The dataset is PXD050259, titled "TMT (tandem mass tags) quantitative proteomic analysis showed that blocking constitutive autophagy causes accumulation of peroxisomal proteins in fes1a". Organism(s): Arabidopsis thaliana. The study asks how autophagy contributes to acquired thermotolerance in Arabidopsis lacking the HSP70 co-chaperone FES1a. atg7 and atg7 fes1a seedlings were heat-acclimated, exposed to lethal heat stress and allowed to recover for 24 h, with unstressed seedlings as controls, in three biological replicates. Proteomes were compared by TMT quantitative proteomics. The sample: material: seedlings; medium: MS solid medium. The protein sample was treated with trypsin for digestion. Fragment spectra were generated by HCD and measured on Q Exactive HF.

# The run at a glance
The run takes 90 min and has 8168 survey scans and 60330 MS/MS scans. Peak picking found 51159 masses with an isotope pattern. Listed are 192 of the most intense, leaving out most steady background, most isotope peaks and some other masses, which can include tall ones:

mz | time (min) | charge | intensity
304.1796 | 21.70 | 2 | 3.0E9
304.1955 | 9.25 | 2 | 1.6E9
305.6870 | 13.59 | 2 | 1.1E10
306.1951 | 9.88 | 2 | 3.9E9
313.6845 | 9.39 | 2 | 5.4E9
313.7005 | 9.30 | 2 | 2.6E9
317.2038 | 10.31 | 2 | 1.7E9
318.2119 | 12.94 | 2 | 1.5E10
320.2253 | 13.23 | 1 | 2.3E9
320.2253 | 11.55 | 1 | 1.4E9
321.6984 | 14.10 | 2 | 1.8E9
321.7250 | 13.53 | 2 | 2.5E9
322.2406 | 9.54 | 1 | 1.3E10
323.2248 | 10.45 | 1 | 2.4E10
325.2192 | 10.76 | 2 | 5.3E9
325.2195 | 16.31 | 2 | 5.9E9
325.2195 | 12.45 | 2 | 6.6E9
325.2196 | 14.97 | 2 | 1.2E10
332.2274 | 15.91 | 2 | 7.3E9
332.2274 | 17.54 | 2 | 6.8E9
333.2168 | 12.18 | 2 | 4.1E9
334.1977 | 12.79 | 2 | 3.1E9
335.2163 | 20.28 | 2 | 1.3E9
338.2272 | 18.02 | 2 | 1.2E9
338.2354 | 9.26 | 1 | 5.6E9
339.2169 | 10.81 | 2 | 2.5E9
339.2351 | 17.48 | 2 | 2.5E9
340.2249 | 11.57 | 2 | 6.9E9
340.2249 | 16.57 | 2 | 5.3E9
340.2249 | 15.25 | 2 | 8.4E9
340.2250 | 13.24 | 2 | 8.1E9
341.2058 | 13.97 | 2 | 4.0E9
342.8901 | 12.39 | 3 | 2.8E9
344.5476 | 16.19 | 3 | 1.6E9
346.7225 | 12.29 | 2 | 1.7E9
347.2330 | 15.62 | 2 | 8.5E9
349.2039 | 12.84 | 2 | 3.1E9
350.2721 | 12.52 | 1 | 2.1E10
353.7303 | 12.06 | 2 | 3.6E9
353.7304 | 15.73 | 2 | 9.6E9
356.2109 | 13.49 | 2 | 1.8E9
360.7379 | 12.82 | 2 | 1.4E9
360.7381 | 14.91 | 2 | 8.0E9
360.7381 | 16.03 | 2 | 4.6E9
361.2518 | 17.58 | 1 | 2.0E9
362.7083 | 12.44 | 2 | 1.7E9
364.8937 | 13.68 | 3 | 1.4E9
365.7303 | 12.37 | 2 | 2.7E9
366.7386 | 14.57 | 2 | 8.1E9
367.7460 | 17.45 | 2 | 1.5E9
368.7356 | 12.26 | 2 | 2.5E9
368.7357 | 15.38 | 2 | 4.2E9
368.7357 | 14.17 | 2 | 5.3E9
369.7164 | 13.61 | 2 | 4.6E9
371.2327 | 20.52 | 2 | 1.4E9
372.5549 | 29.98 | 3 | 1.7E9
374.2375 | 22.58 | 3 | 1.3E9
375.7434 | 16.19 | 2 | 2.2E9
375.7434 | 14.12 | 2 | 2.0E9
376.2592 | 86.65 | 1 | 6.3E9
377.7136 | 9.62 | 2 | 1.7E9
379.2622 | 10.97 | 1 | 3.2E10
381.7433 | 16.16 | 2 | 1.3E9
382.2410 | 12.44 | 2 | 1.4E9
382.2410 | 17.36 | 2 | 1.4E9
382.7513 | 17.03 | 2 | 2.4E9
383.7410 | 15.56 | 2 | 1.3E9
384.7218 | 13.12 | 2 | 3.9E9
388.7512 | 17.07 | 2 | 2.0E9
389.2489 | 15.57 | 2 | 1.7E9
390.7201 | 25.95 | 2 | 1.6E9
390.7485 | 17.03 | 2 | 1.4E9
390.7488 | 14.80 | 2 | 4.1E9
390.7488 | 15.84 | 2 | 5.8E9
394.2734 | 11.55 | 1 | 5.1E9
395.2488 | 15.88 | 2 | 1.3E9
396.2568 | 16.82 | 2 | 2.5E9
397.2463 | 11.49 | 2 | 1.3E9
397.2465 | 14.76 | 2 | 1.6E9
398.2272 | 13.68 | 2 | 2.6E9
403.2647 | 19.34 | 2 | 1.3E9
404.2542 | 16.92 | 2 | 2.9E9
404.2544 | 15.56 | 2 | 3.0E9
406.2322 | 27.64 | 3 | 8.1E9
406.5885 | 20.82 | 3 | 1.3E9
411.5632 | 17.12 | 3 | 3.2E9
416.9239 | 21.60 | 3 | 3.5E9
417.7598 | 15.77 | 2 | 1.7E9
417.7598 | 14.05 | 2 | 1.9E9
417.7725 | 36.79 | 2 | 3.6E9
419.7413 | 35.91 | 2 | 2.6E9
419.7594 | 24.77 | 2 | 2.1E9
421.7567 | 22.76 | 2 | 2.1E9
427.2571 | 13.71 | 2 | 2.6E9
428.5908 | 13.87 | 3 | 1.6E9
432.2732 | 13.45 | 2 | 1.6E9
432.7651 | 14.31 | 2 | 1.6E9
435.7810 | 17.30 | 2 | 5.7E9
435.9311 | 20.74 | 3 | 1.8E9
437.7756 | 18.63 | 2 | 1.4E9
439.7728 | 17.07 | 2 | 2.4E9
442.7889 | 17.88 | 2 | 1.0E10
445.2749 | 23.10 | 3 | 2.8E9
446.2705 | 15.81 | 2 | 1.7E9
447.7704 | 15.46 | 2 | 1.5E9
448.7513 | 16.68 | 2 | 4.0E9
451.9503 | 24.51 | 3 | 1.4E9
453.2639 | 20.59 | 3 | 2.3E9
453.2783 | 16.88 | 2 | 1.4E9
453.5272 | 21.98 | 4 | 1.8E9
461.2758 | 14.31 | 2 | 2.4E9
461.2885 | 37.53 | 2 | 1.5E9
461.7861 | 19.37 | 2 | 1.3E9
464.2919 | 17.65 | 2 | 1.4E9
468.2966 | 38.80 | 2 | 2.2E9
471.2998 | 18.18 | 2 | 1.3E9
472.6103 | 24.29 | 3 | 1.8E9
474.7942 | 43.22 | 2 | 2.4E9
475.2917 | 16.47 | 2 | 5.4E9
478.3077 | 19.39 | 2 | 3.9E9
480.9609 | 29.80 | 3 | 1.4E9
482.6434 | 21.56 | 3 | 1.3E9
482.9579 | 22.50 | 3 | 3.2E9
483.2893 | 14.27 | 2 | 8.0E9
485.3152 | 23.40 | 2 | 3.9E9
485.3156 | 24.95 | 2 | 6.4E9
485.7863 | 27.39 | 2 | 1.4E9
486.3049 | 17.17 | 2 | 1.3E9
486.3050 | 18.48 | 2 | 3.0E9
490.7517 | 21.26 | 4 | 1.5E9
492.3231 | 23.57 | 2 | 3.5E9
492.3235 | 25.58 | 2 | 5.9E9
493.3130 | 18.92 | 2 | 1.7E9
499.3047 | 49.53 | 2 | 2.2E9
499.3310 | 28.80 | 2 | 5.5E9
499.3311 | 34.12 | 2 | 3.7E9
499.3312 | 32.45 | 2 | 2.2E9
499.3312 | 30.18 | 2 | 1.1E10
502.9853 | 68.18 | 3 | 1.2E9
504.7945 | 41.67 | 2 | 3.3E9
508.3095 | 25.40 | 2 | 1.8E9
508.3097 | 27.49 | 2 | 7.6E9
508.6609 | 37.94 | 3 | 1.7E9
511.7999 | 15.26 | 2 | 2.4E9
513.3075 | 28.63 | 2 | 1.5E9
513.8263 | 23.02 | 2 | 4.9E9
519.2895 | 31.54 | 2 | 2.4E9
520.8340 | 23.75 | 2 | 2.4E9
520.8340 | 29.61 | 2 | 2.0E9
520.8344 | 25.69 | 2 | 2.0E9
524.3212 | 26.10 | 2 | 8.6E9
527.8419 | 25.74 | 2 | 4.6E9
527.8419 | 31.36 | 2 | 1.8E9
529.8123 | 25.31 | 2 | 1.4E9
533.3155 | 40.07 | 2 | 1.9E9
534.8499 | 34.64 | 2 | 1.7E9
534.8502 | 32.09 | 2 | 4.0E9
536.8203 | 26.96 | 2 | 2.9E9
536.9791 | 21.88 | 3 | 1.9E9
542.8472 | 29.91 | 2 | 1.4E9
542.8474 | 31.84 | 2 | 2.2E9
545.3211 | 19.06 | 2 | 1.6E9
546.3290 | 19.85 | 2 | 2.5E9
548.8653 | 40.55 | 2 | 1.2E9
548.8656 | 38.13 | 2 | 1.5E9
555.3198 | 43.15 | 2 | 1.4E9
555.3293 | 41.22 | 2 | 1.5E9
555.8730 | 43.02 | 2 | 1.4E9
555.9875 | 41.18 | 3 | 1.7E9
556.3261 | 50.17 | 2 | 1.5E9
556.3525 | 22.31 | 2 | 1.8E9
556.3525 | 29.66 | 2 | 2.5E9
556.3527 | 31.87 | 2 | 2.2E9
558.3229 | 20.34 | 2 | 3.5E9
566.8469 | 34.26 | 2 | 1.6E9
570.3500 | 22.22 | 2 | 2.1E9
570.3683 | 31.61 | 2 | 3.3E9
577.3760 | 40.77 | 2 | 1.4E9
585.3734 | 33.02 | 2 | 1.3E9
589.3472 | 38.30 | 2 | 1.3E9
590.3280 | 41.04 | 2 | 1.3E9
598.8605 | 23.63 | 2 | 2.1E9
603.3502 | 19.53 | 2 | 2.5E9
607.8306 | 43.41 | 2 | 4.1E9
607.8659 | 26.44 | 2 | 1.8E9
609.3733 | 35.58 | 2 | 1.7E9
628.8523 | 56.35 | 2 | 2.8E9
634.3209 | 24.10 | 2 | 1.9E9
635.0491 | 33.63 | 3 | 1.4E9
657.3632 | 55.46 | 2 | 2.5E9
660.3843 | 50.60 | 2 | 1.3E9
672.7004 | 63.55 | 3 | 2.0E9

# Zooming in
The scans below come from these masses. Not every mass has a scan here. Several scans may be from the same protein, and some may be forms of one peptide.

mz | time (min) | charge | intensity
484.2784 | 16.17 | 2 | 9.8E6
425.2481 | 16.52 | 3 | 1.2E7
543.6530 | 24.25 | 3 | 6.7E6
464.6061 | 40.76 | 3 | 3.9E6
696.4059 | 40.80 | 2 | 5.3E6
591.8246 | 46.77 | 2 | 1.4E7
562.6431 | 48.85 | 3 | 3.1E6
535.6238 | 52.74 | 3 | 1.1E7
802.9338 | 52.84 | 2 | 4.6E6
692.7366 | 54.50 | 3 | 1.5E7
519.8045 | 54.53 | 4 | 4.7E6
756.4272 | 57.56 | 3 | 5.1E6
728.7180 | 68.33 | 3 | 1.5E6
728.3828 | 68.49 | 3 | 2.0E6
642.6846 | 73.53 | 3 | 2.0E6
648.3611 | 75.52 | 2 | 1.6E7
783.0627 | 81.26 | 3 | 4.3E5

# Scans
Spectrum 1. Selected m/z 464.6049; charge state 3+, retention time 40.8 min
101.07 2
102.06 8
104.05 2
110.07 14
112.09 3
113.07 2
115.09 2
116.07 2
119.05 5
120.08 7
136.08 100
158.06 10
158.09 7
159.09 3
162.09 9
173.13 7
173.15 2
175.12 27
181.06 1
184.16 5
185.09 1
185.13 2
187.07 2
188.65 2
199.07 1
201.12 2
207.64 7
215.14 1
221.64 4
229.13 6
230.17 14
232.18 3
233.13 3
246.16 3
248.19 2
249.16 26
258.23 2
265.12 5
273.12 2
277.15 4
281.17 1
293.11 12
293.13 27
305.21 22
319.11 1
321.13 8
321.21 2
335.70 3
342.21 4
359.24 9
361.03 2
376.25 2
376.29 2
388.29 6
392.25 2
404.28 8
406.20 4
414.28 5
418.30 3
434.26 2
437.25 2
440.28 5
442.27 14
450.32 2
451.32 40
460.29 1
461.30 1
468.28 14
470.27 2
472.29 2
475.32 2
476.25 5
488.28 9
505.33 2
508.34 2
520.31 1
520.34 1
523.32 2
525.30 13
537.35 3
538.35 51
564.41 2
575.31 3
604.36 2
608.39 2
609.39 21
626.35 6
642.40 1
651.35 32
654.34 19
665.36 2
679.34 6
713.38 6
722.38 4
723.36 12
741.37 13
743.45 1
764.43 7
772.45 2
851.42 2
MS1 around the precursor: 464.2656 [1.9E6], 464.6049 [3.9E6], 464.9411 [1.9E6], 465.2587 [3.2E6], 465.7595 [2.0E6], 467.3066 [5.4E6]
Interpretation: (+304.21)-YGESISK(+304.21)
Match probability: 98%
Source protein: Single-stranded DNA-binding protein, mitochondrial (At4g11060, Q84J78)
Fragment matches: 136.08: imm Y | 538.35: y2 | 451.32: y1 | 305.21: whole tag | 654.34: b3 | 468.28: b1 | 741.37: b4 | 525.30: b2 | 723.36: b4-18 | 102.06: imm E | 713.38: a4 | 626.35: a3 | 440.28: a1 | 434.26: y5^2+ | 520.34: y2-18

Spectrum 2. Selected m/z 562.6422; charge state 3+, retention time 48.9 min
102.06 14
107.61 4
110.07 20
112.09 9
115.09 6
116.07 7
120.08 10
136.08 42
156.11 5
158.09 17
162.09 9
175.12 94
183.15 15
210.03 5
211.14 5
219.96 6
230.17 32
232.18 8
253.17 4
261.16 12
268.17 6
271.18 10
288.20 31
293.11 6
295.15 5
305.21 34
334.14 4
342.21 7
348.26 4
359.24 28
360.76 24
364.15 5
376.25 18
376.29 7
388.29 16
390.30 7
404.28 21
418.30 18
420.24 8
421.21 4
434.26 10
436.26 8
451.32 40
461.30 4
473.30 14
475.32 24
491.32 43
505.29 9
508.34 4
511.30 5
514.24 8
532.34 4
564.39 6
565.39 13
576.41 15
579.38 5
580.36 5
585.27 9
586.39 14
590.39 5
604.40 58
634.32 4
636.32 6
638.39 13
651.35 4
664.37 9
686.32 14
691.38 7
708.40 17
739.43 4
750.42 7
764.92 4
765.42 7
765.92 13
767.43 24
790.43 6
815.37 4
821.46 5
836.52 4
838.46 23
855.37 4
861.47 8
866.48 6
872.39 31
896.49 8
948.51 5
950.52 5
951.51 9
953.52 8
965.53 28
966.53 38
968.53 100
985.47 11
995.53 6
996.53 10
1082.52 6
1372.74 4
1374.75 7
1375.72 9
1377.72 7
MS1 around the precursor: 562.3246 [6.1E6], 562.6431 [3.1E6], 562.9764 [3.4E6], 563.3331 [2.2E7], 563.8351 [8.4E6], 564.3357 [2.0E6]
Interpretation: (+304.21)-VSLPLGETASHDR
Match probability: 99%
Source protein: Midasin (MDN1, A0A1P8AUY4)
Fragment matches: 175.12: y1 | 604.40: b3 | 491.32: b2 | 305.21: whole tag | 872.39: y8 | 404.28: b1 | 110.07: imm H | 158.09: y1-17 | 576.41: a3 | 686.32: y6 | 473.30: b2-18 | 102.06: imm E | 586.39: b3-18 | 985.47: y9 | 112.09: imm R-17 | 585.27: y5 | 514.24: y4 | 376.29: a1 | 1082.52: y10 | 268.17: internal-PLG | 815.37: y7

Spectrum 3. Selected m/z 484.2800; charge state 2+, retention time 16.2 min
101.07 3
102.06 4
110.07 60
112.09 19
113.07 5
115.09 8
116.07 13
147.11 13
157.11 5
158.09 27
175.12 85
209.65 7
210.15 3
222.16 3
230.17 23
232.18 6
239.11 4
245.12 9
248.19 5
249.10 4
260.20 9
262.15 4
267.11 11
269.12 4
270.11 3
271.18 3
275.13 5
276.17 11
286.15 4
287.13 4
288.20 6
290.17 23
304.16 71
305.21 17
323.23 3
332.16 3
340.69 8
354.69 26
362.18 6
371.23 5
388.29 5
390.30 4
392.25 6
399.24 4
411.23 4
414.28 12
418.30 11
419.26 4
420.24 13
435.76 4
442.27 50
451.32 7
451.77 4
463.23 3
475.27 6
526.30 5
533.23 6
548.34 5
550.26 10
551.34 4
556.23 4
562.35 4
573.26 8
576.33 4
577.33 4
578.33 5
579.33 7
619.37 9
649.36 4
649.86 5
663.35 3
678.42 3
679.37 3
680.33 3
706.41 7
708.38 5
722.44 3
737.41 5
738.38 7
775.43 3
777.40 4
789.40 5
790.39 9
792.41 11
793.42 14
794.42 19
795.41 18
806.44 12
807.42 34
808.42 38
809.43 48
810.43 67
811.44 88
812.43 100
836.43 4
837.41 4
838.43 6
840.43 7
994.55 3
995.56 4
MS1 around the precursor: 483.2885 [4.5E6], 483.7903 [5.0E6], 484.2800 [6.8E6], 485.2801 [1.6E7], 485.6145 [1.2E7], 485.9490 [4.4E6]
Interpretation: (+304.21)-ISGGSSR
Match probability: 80%
Also possible: (+304.21)-LSGGSSR (confidence 5%)
Source protein: Regulator of chromosome condensation (RCC1) family protein (At5g11580, A0A654G0U8)
Fragment matches under the best match: 175.12: y1 | 158.09: y1-17 | 112.09: imm R-17 | 305.21: whole tag | 418.30: b1 | 550.26: y6 | 619.37: b4 | 245.12: y2-17 | 706.41: b5 | 533.23: y6-17 | 475.27: parent-18^2+ | 157.11: y1-18 | 390.30: a1 | 562.35: b3 | 262.15: y2 | 463.23: y5 | 332.16: y3-17 | 775.43: b6-18

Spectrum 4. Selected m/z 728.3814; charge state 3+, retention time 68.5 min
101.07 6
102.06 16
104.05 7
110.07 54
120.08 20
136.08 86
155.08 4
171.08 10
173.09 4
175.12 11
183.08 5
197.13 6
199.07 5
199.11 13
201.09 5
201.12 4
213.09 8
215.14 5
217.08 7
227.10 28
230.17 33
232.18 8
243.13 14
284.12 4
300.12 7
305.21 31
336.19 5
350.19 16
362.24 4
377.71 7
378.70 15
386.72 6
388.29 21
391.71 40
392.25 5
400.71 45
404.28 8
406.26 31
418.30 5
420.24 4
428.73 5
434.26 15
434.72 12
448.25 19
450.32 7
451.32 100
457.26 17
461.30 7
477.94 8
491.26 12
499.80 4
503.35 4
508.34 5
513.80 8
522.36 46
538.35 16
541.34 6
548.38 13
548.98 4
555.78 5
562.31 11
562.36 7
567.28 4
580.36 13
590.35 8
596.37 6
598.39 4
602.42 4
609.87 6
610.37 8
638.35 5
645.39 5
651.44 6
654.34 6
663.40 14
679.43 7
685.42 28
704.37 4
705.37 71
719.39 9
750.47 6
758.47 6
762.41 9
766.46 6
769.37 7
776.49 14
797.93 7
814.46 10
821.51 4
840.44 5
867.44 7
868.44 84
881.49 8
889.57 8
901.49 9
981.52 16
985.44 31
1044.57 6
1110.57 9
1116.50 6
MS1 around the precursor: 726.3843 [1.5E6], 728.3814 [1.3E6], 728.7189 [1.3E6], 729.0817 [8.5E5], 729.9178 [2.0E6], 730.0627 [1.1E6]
Interpretation: (+304.21)-TPSDYIEATSEYAK(+304.21)
Match probability: 99%
Source protein: Leucoanthocyanidin dioxygenase (LDOX, Q96323)
Fragment matches: 451.32: y1 | 136.08: imm Y | 868.44: b5 | 705.37: b4 | 522.36: y2 | 406.26: b1 | 305.21: whole tag | 685.42: y3 | 981.52: b6 | 102.06: imm E | 814.46: y4 | 901.49: y5 | 1110.57: b7 | 590.35: b3 | 300.12: internal-PSD | 840.44: a5

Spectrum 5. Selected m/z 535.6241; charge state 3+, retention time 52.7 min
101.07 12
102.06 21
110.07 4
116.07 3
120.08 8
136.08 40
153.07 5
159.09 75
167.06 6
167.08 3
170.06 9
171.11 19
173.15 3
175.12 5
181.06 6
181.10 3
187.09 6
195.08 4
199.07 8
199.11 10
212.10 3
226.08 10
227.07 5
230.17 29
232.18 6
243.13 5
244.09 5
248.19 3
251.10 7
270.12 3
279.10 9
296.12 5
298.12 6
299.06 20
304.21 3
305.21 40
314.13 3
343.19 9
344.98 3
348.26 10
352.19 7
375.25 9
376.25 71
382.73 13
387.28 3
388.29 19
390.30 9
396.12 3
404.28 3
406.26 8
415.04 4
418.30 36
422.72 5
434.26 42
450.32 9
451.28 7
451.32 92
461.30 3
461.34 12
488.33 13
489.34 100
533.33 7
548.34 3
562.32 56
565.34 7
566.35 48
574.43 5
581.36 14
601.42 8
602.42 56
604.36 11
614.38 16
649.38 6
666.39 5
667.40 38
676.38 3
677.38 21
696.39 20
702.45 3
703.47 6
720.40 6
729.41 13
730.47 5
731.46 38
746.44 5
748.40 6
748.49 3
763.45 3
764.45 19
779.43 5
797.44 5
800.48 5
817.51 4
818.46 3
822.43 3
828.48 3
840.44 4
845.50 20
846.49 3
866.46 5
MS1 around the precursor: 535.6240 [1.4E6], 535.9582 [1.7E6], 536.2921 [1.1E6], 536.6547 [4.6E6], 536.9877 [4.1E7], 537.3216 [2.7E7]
Interpretation: (+304.21)-EQWQDYK(+304.21)
Match probability: 95%
Source protein: Putative serine protease-like protein (Q8RWB6)
Fragment matches: 451.32: y1 | 159.09: imm W | 562.32: b2 | 434.26: b1 | 305.21: whole tag | 136.08: imm Y | 102.06: imm E | 614.38: y2 | 729.41: y3 | 101.07: imm Q | 406.26: a1 | 748.40: b3 | 720.40: a3 | 840.44: y4-17

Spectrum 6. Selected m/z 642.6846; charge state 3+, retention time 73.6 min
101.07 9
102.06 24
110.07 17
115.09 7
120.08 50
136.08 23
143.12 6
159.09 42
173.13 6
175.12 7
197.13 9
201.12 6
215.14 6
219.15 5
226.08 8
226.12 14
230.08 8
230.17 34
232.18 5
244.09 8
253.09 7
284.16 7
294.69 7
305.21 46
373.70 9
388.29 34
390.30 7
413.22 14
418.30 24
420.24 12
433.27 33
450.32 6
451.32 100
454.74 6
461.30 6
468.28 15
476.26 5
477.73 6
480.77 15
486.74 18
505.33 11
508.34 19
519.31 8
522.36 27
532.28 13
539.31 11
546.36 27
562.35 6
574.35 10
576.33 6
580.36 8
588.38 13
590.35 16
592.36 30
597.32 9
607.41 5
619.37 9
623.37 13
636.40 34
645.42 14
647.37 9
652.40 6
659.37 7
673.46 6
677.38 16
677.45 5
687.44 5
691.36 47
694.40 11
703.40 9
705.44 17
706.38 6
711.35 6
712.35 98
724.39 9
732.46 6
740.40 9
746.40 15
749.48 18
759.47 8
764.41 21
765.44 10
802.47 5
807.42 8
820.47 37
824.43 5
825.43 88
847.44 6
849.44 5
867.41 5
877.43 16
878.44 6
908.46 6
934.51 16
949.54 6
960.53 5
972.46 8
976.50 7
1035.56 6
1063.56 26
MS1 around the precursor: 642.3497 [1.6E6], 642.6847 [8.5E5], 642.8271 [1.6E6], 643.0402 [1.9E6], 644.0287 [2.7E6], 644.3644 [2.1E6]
Interpretation: (+304.21)-DGVDWVFVDHK(+304.21) via the M+1 peak
Match probability: 99%
Source protein: Starch synthase 1, chloroplastic/amyloplastic (SS1, Q9FNF2)
Fragment matches: 451.32: y1 | 120.08: imm F | 691.36: b4 | 305.21: whole tag | 159.09: imm W | 110.07: imm H | 877.43: b5 | 588.38: y2 | 420.24: b1 | 703.40: y3 | 976.50: b6 | 294.69: y2^2+ | 576.33: b3 | 949.54: y5 | 802.47: y4 | 849.44: a5

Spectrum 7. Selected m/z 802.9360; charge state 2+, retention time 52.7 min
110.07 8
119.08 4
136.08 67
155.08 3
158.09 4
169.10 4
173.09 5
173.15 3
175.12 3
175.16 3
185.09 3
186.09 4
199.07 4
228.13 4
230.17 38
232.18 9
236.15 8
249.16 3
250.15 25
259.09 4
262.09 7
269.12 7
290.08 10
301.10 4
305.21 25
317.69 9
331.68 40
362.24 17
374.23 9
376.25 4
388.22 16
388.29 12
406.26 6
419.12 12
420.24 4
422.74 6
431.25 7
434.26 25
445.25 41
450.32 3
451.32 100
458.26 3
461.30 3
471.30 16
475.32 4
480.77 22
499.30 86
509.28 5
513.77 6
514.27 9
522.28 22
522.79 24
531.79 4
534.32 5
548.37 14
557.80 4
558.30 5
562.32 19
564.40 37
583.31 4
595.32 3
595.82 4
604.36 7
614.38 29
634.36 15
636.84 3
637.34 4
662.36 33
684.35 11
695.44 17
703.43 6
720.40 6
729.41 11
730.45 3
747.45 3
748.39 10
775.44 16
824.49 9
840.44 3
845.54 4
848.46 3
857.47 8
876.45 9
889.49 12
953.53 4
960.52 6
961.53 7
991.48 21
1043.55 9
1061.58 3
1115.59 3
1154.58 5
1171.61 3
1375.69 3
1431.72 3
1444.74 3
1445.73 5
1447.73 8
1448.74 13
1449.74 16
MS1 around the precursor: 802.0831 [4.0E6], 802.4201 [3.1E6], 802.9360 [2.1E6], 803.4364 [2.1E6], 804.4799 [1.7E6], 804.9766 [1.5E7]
The same neutral mass as scan 5, in a different charge state and at about the same time. Recurring here: scan 5's b1, b2, b3, y1, y2 and y3.
Interpretation: (+304.21)-EQWQDYK(+304.21)
Match probability: 99%
Source protein: Putative serine protease-like protein (Q8RWB6)
Fragment matches: 451.32: y1 | 136.08: imm Y | 614.38: y2 | 305.21: whole tag | 434.26: b1 | 991.48: b5 | 562.32: b2 | 729.41: y3 | 748.39: b3 | 1043.55: y5 | 876.45: b4 | 857.47: y4 | 720.40: a3 | 406.26: a1 | 1154.58: y6-17 | 534.32: a2 | 1171.61: y6 | 840.44: y4-17 | 848.46: a4
Probable co-eluting peptide: (+304.21)-GHYLNATAGTC(+57.02)EEMIK(+304.21)/3 at m/z 801.75, with 499.30: b2 | 564.40: y2 | 662.36: b3 | 695.44: y3 | 775.44: b4 | 824.49: y4 | 889.49: b5 | 953.53: y5 | 960.52: b6 | 1061.58: b7

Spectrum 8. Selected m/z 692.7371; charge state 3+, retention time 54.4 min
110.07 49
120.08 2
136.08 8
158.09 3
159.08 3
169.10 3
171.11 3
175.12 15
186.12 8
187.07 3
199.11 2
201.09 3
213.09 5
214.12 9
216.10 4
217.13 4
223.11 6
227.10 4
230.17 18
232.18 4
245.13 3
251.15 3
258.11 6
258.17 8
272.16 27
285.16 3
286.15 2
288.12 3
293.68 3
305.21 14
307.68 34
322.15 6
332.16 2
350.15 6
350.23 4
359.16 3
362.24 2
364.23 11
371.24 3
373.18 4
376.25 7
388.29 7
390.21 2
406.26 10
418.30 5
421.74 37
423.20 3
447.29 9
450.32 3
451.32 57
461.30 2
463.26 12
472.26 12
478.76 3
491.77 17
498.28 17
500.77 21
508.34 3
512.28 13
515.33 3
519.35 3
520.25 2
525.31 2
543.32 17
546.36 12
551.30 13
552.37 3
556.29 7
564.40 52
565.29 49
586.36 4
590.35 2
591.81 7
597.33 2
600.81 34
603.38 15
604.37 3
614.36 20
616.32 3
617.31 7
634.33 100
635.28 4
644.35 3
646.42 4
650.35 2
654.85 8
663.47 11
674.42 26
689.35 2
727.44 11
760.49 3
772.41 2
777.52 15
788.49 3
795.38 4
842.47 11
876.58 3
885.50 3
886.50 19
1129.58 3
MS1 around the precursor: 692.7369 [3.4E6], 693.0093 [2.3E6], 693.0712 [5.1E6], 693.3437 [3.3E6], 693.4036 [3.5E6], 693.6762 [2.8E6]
Interpretation: (+304.21)-THALDTGEAVNVLK(+304.21)
Match probability: 99%
Source protein: Starch synthase 1, chloroplastic/amyloplastic (SS1, Q9FNF2)
Fragment matches: 451.32: y1 | 564.40: y2 | 565.29: b8^2+ | 110.07: imm H | 421.74: b5^2+ | 600.81: b9^2+ | 307.68: b3^2+ | 272.16: b2^2+ | 500.77: b7^2+ | 614.36: b3 | 491.77: b7-18^2+ | 543.32: b2 | 777.52: y4 | 305.21: whole tag | 472.26: b6^2+ | 463.26: b6-18^2+ | 663.47: y3 | 364.23: b4^2+ | 842.47: b5 | 727.44: b4 | 406.26: b1 | 214.12: internal-VN | 186.12: internal-VN-28 | 556.29: b8-18^2+ | 591.81: b9-18^2+ | 258.11: internal-GEA | 586.36: a3 | 187.07: internal-GE | 1129.58: b8 | 359.16: internal-TGEA | 285.16: internal-AVN | 288.12: internal-TGE | 201.09: internal-EA | 159.08: internal-TG | 515.33: a2 | 876.58: y5 | 171.11: internal-AV | 760.49: y4-17 | 650.35: b10^2+ | 525.31: b2-18

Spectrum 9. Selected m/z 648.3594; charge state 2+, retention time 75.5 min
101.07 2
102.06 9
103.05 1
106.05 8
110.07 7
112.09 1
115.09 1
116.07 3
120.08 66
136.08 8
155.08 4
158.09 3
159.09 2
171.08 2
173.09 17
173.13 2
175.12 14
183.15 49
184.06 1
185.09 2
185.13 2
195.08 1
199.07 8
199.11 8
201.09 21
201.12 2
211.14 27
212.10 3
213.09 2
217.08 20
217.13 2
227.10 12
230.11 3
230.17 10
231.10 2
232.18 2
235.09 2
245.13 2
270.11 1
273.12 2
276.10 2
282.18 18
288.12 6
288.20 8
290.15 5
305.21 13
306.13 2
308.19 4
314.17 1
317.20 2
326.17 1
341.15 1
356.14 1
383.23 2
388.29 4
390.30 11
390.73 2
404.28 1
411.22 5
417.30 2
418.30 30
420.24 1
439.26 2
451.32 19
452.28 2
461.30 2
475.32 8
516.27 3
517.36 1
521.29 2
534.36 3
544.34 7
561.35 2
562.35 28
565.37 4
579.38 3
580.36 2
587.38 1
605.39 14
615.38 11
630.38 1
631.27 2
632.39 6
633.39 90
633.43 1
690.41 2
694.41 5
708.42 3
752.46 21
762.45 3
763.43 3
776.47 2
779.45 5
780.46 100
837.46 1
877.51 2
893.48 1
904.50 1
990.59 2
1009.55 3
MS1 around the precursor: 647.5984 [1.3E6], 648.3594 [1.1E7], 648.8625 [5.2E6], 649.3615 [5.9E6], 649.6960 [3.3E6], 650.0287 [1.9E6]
Interpretation: (+304.21)-IGSAFPIAES
Match probability: 99%
Source protein: Putative serine protease-like protein (Q8RWB6)
Fragment matches: 780.46: b5 | 633.39: b4 | 120.08: imm F | 183.15: internal-PI-28 | 418.30: b1 | 562.35: b3 | 211.14: internal-PI | 752.46: a5 | 201.09: internal-AE | 217.08: y2-18 | 282.18: internal-PIA | 173.09: internal-AE-28 | 605.39: a4 | 305.21: whole tag | 390.30: a1 | 615.38: b4-18 | 102.06: imm E | 106.05: y1 | 475.32: b2 | 544.34: b3-18 | 288.12: y3-18 | 411.22: internal-PIAE | 516.27: y5 | 534.36: a3 | 762.45: b5-18 | 245.13: internal-FP | 990.59: b7 | 235.09: y2 | 877.51: b6 | 217.13: internal-FP-28 | 306.13: y3 | 185.13: internal-IA | 314.17: internal-IAE

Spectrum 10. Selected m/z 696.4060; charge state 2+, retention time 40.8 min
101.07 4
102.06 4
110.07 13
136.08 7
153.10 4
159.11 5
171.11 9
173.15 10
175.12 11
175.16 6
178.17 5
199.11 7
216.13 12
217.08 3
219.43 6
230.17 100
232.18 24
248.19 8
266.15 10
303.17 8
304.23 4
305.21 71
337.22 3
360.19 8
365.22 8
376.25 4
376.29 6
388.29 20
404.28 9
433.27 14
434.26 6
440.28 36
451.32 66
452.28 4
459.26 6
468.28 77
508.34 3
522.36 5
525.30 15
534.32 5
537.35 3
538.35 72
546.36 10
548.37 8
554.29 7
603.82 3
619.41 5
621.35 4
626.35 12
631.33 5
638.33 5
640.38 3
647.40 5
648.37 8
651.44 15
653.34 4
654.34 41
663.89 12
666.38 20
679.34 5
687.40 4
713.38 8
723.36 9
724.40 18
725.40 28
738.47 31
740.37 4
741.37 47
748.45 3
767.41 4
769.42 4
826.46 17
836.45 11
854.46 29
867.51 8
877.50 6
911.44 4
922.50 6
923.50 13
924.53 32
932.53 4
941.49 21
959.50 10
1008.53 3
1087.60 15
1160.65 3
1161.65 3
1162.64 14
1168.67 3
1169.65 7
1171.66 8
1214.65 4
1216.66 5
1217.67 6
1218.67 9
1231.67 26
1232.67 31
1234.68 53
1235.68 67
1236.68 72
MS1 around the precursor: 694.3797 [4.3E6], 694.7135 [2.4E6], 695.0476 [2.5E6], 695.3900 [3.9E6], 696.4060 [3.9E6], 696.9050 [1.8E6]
Same neutral mass as scan 1, in a different charge state and at about the same time. The peaks in common include that scan's b1, b2, b3, b4, y1, y2 and y5^2+.
Interpretation: (+304.21)-YGESISK(+304.21)
Match probability: 99%
Source protein: Single-stranded DNA-binding protein, mitochondrial (At4g11060, Q84J78)
Fragment matches: 468.28: b1 | 538.35: y2 | 305.21: whole tag | 451.32: y1 | 741.37: b4 | 654.34: b3 | 440.28: a1 | 924.53: y6 | 738.47: y4 | 854.46: b5 | 941.49: b6 | 826.46: a5 | 651.44: y3 | 525.30: b2 | 626.35: a3 | 836.45: b5-18 | 723.36: b4-18 | 713.38: a4 | 867.51: y5 | 136.08: imm Y | 434.26: y5^2+ | 687.40: parent-18^2+ | 102.06: imm E

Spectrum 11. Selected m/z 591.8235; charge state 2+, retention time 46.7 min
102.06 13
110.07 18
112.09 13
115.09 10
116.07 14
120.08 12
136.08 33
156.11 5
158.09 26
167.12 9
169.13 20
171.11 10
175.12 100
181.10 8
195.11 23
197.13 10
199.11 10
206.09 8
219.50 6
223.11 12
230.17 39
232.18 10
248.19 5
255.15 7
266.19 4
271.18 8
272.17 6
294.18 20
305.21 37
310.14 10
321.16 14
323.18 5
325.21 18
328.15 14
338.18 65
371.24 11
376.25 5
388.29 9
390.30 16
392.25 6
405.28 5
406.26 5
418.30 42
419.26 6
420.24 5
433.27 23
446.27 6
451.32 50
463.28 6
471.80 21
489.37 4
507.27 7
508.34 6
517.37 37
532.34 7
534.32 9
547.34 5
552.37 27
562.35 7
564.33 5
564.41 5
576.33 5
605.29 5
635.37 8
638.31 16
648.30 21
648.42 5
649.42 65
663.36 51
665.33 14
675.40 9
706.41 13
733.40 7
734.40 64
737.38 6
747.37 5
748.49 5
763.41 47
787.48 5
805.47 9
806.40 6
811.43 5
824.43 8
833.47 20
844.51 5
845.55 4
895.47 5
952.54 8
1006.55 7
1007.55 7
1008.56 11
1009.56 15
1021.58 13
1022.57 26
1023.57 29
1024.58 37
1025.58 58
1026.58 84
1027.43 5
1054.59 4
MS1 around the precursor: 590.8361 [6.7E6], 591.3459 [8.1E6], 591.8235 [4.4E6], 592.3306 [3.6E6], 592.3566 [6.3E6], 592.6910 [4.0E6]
Interpretation: (+304.21)-DSMVSALR
Match probability: 90%
Source protein: Starch synthase 1, chloroplastic/amyloplastic (SS1, Q9FNF2)
Fragment matches: 175.12: y1 | 763.41: y7 | 305.21: whole tag | 158.09: y1-17 | 638.31: b3 | 112.09: imm R-17 | 271.18: y2-17 | 507.27: b2 | 806.40: b5-18 | 392.25: a1 | 737.38: b4 | 446.27: y4 | 420.24: b1
Probable co-eluting peptide: (+304.21)-QTEAVPPVPTK(+304.21)/3 at m/z 592.36, with 451.32: y1 | 534.32: b2 | 552.37: y2 | 649.42: y3 | 663.36: b3 | 734.40: b4 | 748.49: y4 | 833.47: b5

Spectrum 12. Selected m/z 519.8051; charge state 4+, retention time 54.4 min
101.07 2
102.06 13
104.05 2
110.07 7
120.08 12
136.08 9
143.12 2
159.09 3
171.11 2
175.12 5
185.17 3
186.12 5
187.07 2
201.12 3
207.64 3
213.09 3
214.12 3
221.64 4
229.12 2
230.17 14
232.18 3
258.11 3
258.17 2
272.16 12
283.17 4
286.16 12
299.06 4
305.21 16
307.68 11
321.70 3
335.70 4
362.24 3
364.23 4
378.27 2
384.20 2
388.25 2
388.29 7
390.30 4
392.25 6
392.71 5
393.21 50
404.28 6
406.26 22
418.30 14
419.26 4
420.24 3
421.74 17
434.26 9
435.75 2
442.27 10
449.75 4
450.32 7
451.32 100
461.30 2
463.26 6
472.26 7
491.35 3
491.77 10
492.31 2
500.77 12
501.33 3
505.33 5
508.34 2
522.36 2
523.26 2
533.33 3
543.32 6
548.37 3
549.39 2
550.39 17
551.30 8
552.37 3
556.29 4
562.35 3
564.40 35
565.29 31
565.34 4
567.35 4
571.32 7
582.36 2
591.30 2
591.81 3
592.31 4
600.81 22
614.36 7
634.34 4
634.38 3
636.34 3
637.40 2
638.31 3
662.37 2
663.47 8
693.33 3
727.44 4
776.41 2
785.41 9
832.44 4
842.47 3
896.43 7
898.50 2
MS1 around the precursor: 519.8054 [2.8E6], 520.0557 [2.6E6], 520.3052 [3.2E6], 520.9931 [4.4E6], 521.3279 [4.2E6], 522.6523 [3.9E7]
The same neutral mass as scan 8, in a different charge state and at about the same time. Recurring here: scan 8's b5^2+, b6^2+, b7^2+, b8^2+, b9^2+, y1, y2 and y3.
Interpretation: (+304.21)-THALDTGEAVNVLK(+304.21)
Match probability: 99%
Source protein: Starch synthase 1, chloroplastic/amyloplastic (SS1, Q9FNF2)
Fragment matches: 451.32: y1 | 564.40: y2 | 565.29: b8^2+ | 600.81: b9^2+ | 406.26: b1 | 421.74: b5^2+ | 305.21: whole tag | 102.06: imm E | 272.16: b2^2+ | 500.77: b7^2+ | 307.68: b3^2+ | 491.77: b7-18^2+ | 663.47: y3 | 472.26: b6^2+ | 614.36: b3 | 110.07: imm H | 543.32: b2 | 463.26: b6-18^2+ | 186.12: internal-VN-28 | 727.44: b4 | 364.23: b4^2+ | 567.35: y8^2+ | 592.31: b9-18^2+ isotope | 556.29: b8-18^2+ | 214.12: internal-VN | 842.47: b5 | 591.81: b9-18^2+ | 201.12: internal-LD-28 | 258.11: internal-GEA | 229.12: internal-LD | 187.07: internal-GE | 378.27: a1 | 143.12: internal-AV-28 | 171.11: internal-AV

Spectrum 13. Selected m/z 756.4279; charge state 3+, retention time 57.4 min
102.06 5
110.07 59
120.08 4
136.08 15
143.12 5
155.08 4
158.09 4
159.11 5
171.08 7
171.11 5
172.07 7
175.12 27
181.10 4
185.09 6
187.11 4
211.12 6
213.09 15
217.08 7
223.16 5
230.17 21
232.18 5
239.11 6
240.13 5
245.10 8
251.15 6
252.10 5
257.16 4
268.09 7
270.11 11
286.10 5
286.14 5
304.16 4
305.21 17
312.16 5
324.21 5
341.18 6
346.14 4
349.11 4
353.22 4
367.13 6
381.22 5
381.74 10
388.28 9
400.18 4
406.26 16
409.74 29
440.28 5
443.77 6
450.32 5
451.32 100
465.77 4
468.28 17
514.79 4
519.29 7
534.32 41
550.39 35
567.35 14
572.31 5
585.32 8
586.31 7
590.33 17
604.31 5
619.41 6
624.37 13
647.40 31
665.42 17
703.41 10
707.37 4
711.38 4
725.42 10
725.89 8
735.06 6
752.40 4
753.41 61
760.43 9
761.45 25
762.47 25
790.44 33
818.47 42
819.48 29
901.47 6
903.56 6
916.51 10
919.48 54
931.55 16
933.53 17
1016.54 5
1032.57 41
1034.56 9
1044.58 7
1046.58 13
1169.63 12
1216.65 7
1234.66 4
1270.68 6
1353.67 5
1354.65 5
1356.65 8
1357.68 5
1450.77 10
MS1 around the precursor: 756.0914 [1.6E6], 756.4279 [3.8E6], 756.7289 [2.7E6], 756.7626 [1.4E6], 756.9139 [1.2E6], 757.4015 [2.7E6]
Interpretation: (+304.21)-TQLNGLDTSVNGPDVK(+304.21) via the M+1 peak
Match probability: 99%
Source protein: Acid beta-fructofuranosidase 3, vacuolar (BFRUCT3, Q43348)
Fragment matches: 451.32: y1 | 753.41: y12^2+ | 818.47: b5 | 534.32: b2 | 550.39: y2 | 647.40: b3 | 819.48: y5 | 761.45: b4 | 762.47: y4 | 305.21: whole tag | 665.42: y3 | 933.53: y6 | 931.55: b6 | 406.26: b1 | 213.09: internal-PD | 1046.58: b7 | 270.11: internal-GPD | 381.74: y4^2+ | 916.51: y6-17 | 172.07: internal-NG | 217.08: internal-DT | 1216.65: b9-18 | 903.56: a6 | 619.41: a3 | 185.09: internal-PD-28 | 312.16: internal-PDV | 159.11: internal-SV-28 | 286.14: internal-GLD | 324.21: y3-18^2+ | 143.12: internal-GL-28 | 171.11: internal-GL | 155.08: internal-GP | 187.11: internal-SV | 1234.66: b9 | 400.18: internal-NGLD

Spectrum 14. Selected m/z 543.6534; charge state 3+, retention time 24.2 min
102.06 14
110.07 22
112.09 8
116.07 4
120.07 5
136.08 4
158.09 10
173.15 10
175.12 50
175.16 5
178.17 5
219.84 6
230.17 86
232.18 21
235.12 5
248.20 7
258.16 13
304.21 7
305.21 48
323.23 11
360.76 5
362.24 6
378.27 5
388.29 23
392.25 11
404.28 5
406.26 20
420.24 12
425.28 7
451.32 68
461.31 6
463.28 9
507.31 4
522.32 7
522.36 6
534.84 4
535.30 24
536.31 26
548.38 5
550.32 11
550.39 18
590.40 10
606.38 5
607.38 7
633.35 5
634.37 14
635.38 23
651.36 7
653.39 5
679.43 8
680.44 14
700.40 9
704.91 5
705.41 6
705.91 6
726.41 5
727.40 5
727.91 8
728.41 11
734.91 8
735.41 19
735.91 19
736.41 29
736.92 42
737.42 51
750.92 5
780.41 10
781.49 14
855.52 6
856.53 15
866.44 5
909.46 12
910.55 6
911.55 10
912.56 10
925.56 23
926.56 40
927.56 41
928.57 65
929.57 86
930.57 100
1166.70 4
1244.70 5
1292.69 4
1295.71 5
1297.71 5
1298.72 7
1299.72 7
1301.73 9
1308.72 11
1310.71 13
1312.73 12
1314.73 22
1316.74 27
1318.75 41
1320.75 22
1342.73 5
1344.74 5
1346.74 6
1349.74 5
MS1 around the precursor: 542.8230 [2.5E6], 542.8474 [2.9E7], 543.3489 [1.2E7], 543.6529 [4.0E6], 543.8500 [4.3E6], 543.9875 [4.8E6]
Interpretation: (+304.21)-SASTEEIK(+304.21)R
Match probability: 90%
Source protein: Regulator of chromosome condensation (RCC1) family protein (At5g11580, A0A654G0U8)
Fragment matches: 175.12: y1 | 305.21: whole tag | 102.06: imm E | 392.25: b1 | 550.32: b3 | 158.09: y1-17 | 590.40: y2-17 | 780.41: b5 | 463.28: b2 | 112.09: imm R-17 | 425.28: y4^2+ | 304.21: y2^2+ | 522.32: a3 | 651.36: b4 | 633.35: b4-18 | 360.76: y3^2+

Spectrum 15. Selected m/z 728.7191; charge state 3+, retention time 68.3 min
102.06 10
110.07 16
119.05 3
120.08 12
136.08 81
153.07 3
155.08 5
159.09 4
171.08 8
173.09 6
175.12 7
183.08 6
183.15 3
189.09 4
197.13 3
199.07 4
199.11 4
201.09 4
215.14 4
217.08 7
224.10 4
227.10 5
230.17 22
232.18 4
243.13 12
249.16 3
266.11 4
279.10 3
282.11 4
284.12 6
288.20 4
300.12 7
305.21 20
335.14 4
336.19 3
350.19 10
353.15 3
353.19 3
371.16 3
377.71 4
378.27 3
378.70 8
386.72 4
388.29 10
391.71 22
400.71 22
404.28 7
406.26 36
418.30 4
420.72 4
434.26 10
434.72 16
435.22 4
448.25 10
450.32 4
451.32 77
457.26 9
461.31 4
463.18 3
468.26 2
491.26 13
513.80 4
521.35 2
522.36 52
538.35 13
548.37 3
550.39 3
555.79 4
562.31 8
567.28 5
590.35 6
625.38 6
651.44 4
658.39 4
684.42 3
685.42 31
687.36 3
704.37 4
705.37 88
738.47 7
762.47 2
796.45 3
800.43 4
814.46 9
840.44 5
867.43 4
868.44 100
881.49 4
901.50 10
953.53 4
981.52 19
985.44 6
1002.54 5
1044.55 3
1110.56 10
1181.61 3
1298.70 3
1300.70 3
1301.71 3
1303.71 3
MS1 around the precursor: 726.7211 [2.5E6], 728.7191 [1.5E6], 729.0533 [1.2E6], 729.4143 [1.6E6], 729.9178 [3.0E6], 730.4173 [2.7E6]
Interpretation: (+304.21)-TPSDYIEATSEYAK(+304.21) via the M+1 peak
Match probability: 99%
Source protein: Leucoanthocyanidin dioxygenase (LDOX, Q96323)
Fragment matches: 868.44: b5 | 705.37: b4 | 136.08: imm Y | 451.32: y1 | 522.36: y2 | 406.26: b1 | 685.42: y3 | 305.21: whole tag | 981.52: b6 | 243.13: internal-IE | 102.06: imm E | 901.50: y5 | 1110.56: b7 | 814.46: y4 | 171.08: internal-TS-18 | 300.12: internal-PSD | 217.08: internal-SE | 183.08: internal-EA-18 | 590.35: b3 | 173.09: internal-AT | 840.44: a5 | 1002.54: y6 | 155.08: internal-AT-18 | 189.09: internal-TS | 215.14: internal-IE-28 | 199.07: internal-SE-18 | 282.11: internal-PSD-18 | 201.09: internal-EA | 953.53: a6 | 796.45: y4-18 | 1181.61: b8 | 463.18: internal-PSDY | 687.36: b4-18 | 378.27: a1 | 279.10: internal-DY

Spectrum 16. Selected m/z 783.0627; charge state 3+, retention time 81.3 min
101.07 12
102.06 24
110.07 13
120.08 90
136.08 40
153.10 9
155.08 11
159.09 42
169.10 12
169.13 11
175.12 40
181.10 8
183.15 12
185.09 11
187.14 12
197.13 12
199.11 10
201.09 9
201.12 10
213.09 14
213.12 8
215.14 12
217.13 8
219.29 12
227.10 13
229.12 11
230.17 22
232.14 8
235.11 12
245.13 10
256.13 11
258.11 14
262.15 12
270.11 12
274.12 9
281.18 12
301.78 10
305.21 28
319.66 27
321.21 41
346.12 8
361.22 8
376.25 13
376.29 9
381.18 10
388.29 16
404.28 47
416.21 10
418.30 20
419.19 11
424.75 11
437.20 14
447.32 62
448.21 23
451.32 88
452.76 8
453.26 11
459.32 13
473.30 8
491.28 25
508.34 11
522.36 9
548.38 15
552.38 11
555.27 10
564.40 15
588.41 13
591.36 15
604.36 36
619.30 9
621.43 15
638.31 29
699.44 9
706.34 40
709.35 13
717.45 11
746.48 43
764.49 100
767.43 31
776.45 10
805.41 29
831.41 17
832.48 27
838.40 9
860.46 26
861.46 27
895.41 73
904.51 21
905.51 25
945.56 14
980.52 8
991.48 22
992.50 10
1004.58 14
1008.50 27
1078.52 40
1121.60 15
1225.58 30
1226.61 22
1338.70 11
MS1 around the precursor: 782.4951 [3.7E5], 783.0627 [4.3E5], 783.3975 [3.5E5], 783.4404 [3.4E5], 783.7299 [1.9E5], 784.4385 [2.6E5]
Interpretation: (+304.21)-ADM(+15.99)AEGLLFSWVSEEVSR via the M+1 peak
Match probability: 99%
Source protein: Putative serine protease-like protein (Q8RWB6)
Fragment matches: 120.08: imm F | 895.41: b6 | 159.09: imm W | 175.12: y1 | 706.34: y6 | 1078.52: y9 | 1225.58: y10 | 805.41: y7 | 638.31: b3 | 305.21: whole tag | 1008.50: b7 | 491.28: b2 | 102.06: imm E | 991.48: y8 | 831.41: b6-64 | 258.11: internal-AEG | 376.25: b1 | 709.35: b4 | 262.15: y2 | 245.13: y2-17 | 619.30: y5 | 838.40: b5 | 361.22: y3 | 346.12: internal-SEE

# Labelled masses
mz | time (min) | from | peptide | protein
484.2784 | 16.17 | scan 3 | (+304.21)-ISGGSSR (I or L uncertain) | Regulator of chromosome condensation (RCC1) family protein (A0A654G0U8)
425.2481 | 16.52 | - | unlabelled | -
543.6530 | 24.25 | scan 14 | (+304.21)-SASTEEIK(+304.21)R | Regulator of chromosome condensation (RCC1) family protein (A0A654G0U8)
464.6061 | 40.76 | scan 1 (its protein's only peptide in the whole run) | (+304.21)-YGESISK(+304.21) | At4g11060 (rests on one peptide)
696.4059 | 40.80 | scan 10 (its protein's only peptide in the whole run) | (+304.21)-YGESISK(+304.21) | At4g11060 (rests on one peptide)
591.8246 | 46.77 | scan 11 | (+304.21)-DSMVSALR | SS1
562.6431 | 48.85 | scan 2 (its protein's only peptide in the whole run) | (+304.21)-VSLPLGETASHDR | MDN1 (rests on one peptide)
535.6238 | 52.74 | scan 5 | (+304.21)-EQWQDYK(+304.21) | Putative serine protease-like protein (Q8RWB6)
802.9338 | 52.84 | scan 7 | (+304.21)-EQWQDYK(+304.21) | Putative serine protease-like protein (Q8RWB6)
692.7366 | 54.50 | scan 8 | (+304.21)-THALDTGEAVNVLK(+304.21) | SS1
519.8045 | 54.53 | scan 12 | (+304.21)-THALDTGEAVNVLK(+304.21) | SS1
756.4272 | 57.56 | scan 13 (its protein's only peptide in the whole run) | (+304.21)-TQLNGLDTSVNGPDVK(+304.21) via the M+1 peak | BFRUCT3 (rests on one peptide)
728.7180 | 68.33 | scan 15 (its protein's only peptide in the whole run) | (+304.21)-TPSDYIEATSEYAK(+304.21) via the M+1 peak | LDOX (rests on one peptide)
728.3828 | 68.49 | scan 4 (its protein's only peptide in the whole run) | (+304.21)-TPSDYIEATSEYAK(+304.21) | LDOX (rests on one peptide)
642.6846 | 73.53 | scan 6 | (+304.21)-DGVDWVFVDHK(+304.21) via the M+1 peak | SS1
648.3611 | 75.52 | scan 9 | (+304.21)-IGSAFPIAES | Putative serine protease-like protein (Q8RWB6)
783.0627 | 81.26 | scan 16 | (+304.21)-ADM(+15.99)AEGLLFSWVSEEVSR via the M+1 peak | Putative serine protease-like protein (Q8RWB6)

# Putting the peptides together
- Scans 3 and 14: 2 peptides of Regulator of chromosome condensation (RCC1) family protein (At5g11580, A0A654G0U8). These scans cover residues 375-381 and 449-457 of its 553 residues.
- Scans 5, 7, 9 and 16: 3 peptides of Putative serine protease-like protein (Q8RWB6). These scans cover residues 133-139, 202-219 and 425-434 of its 434 residues.
- Scans 6, 8, 11 and 12: 3 peptides of Starch synthase 1, chloroplastic/amyloplastic (SS1, Q9FNF2). These scans cover residues 224-234, 354-367 and 596-603 of its 652 residues.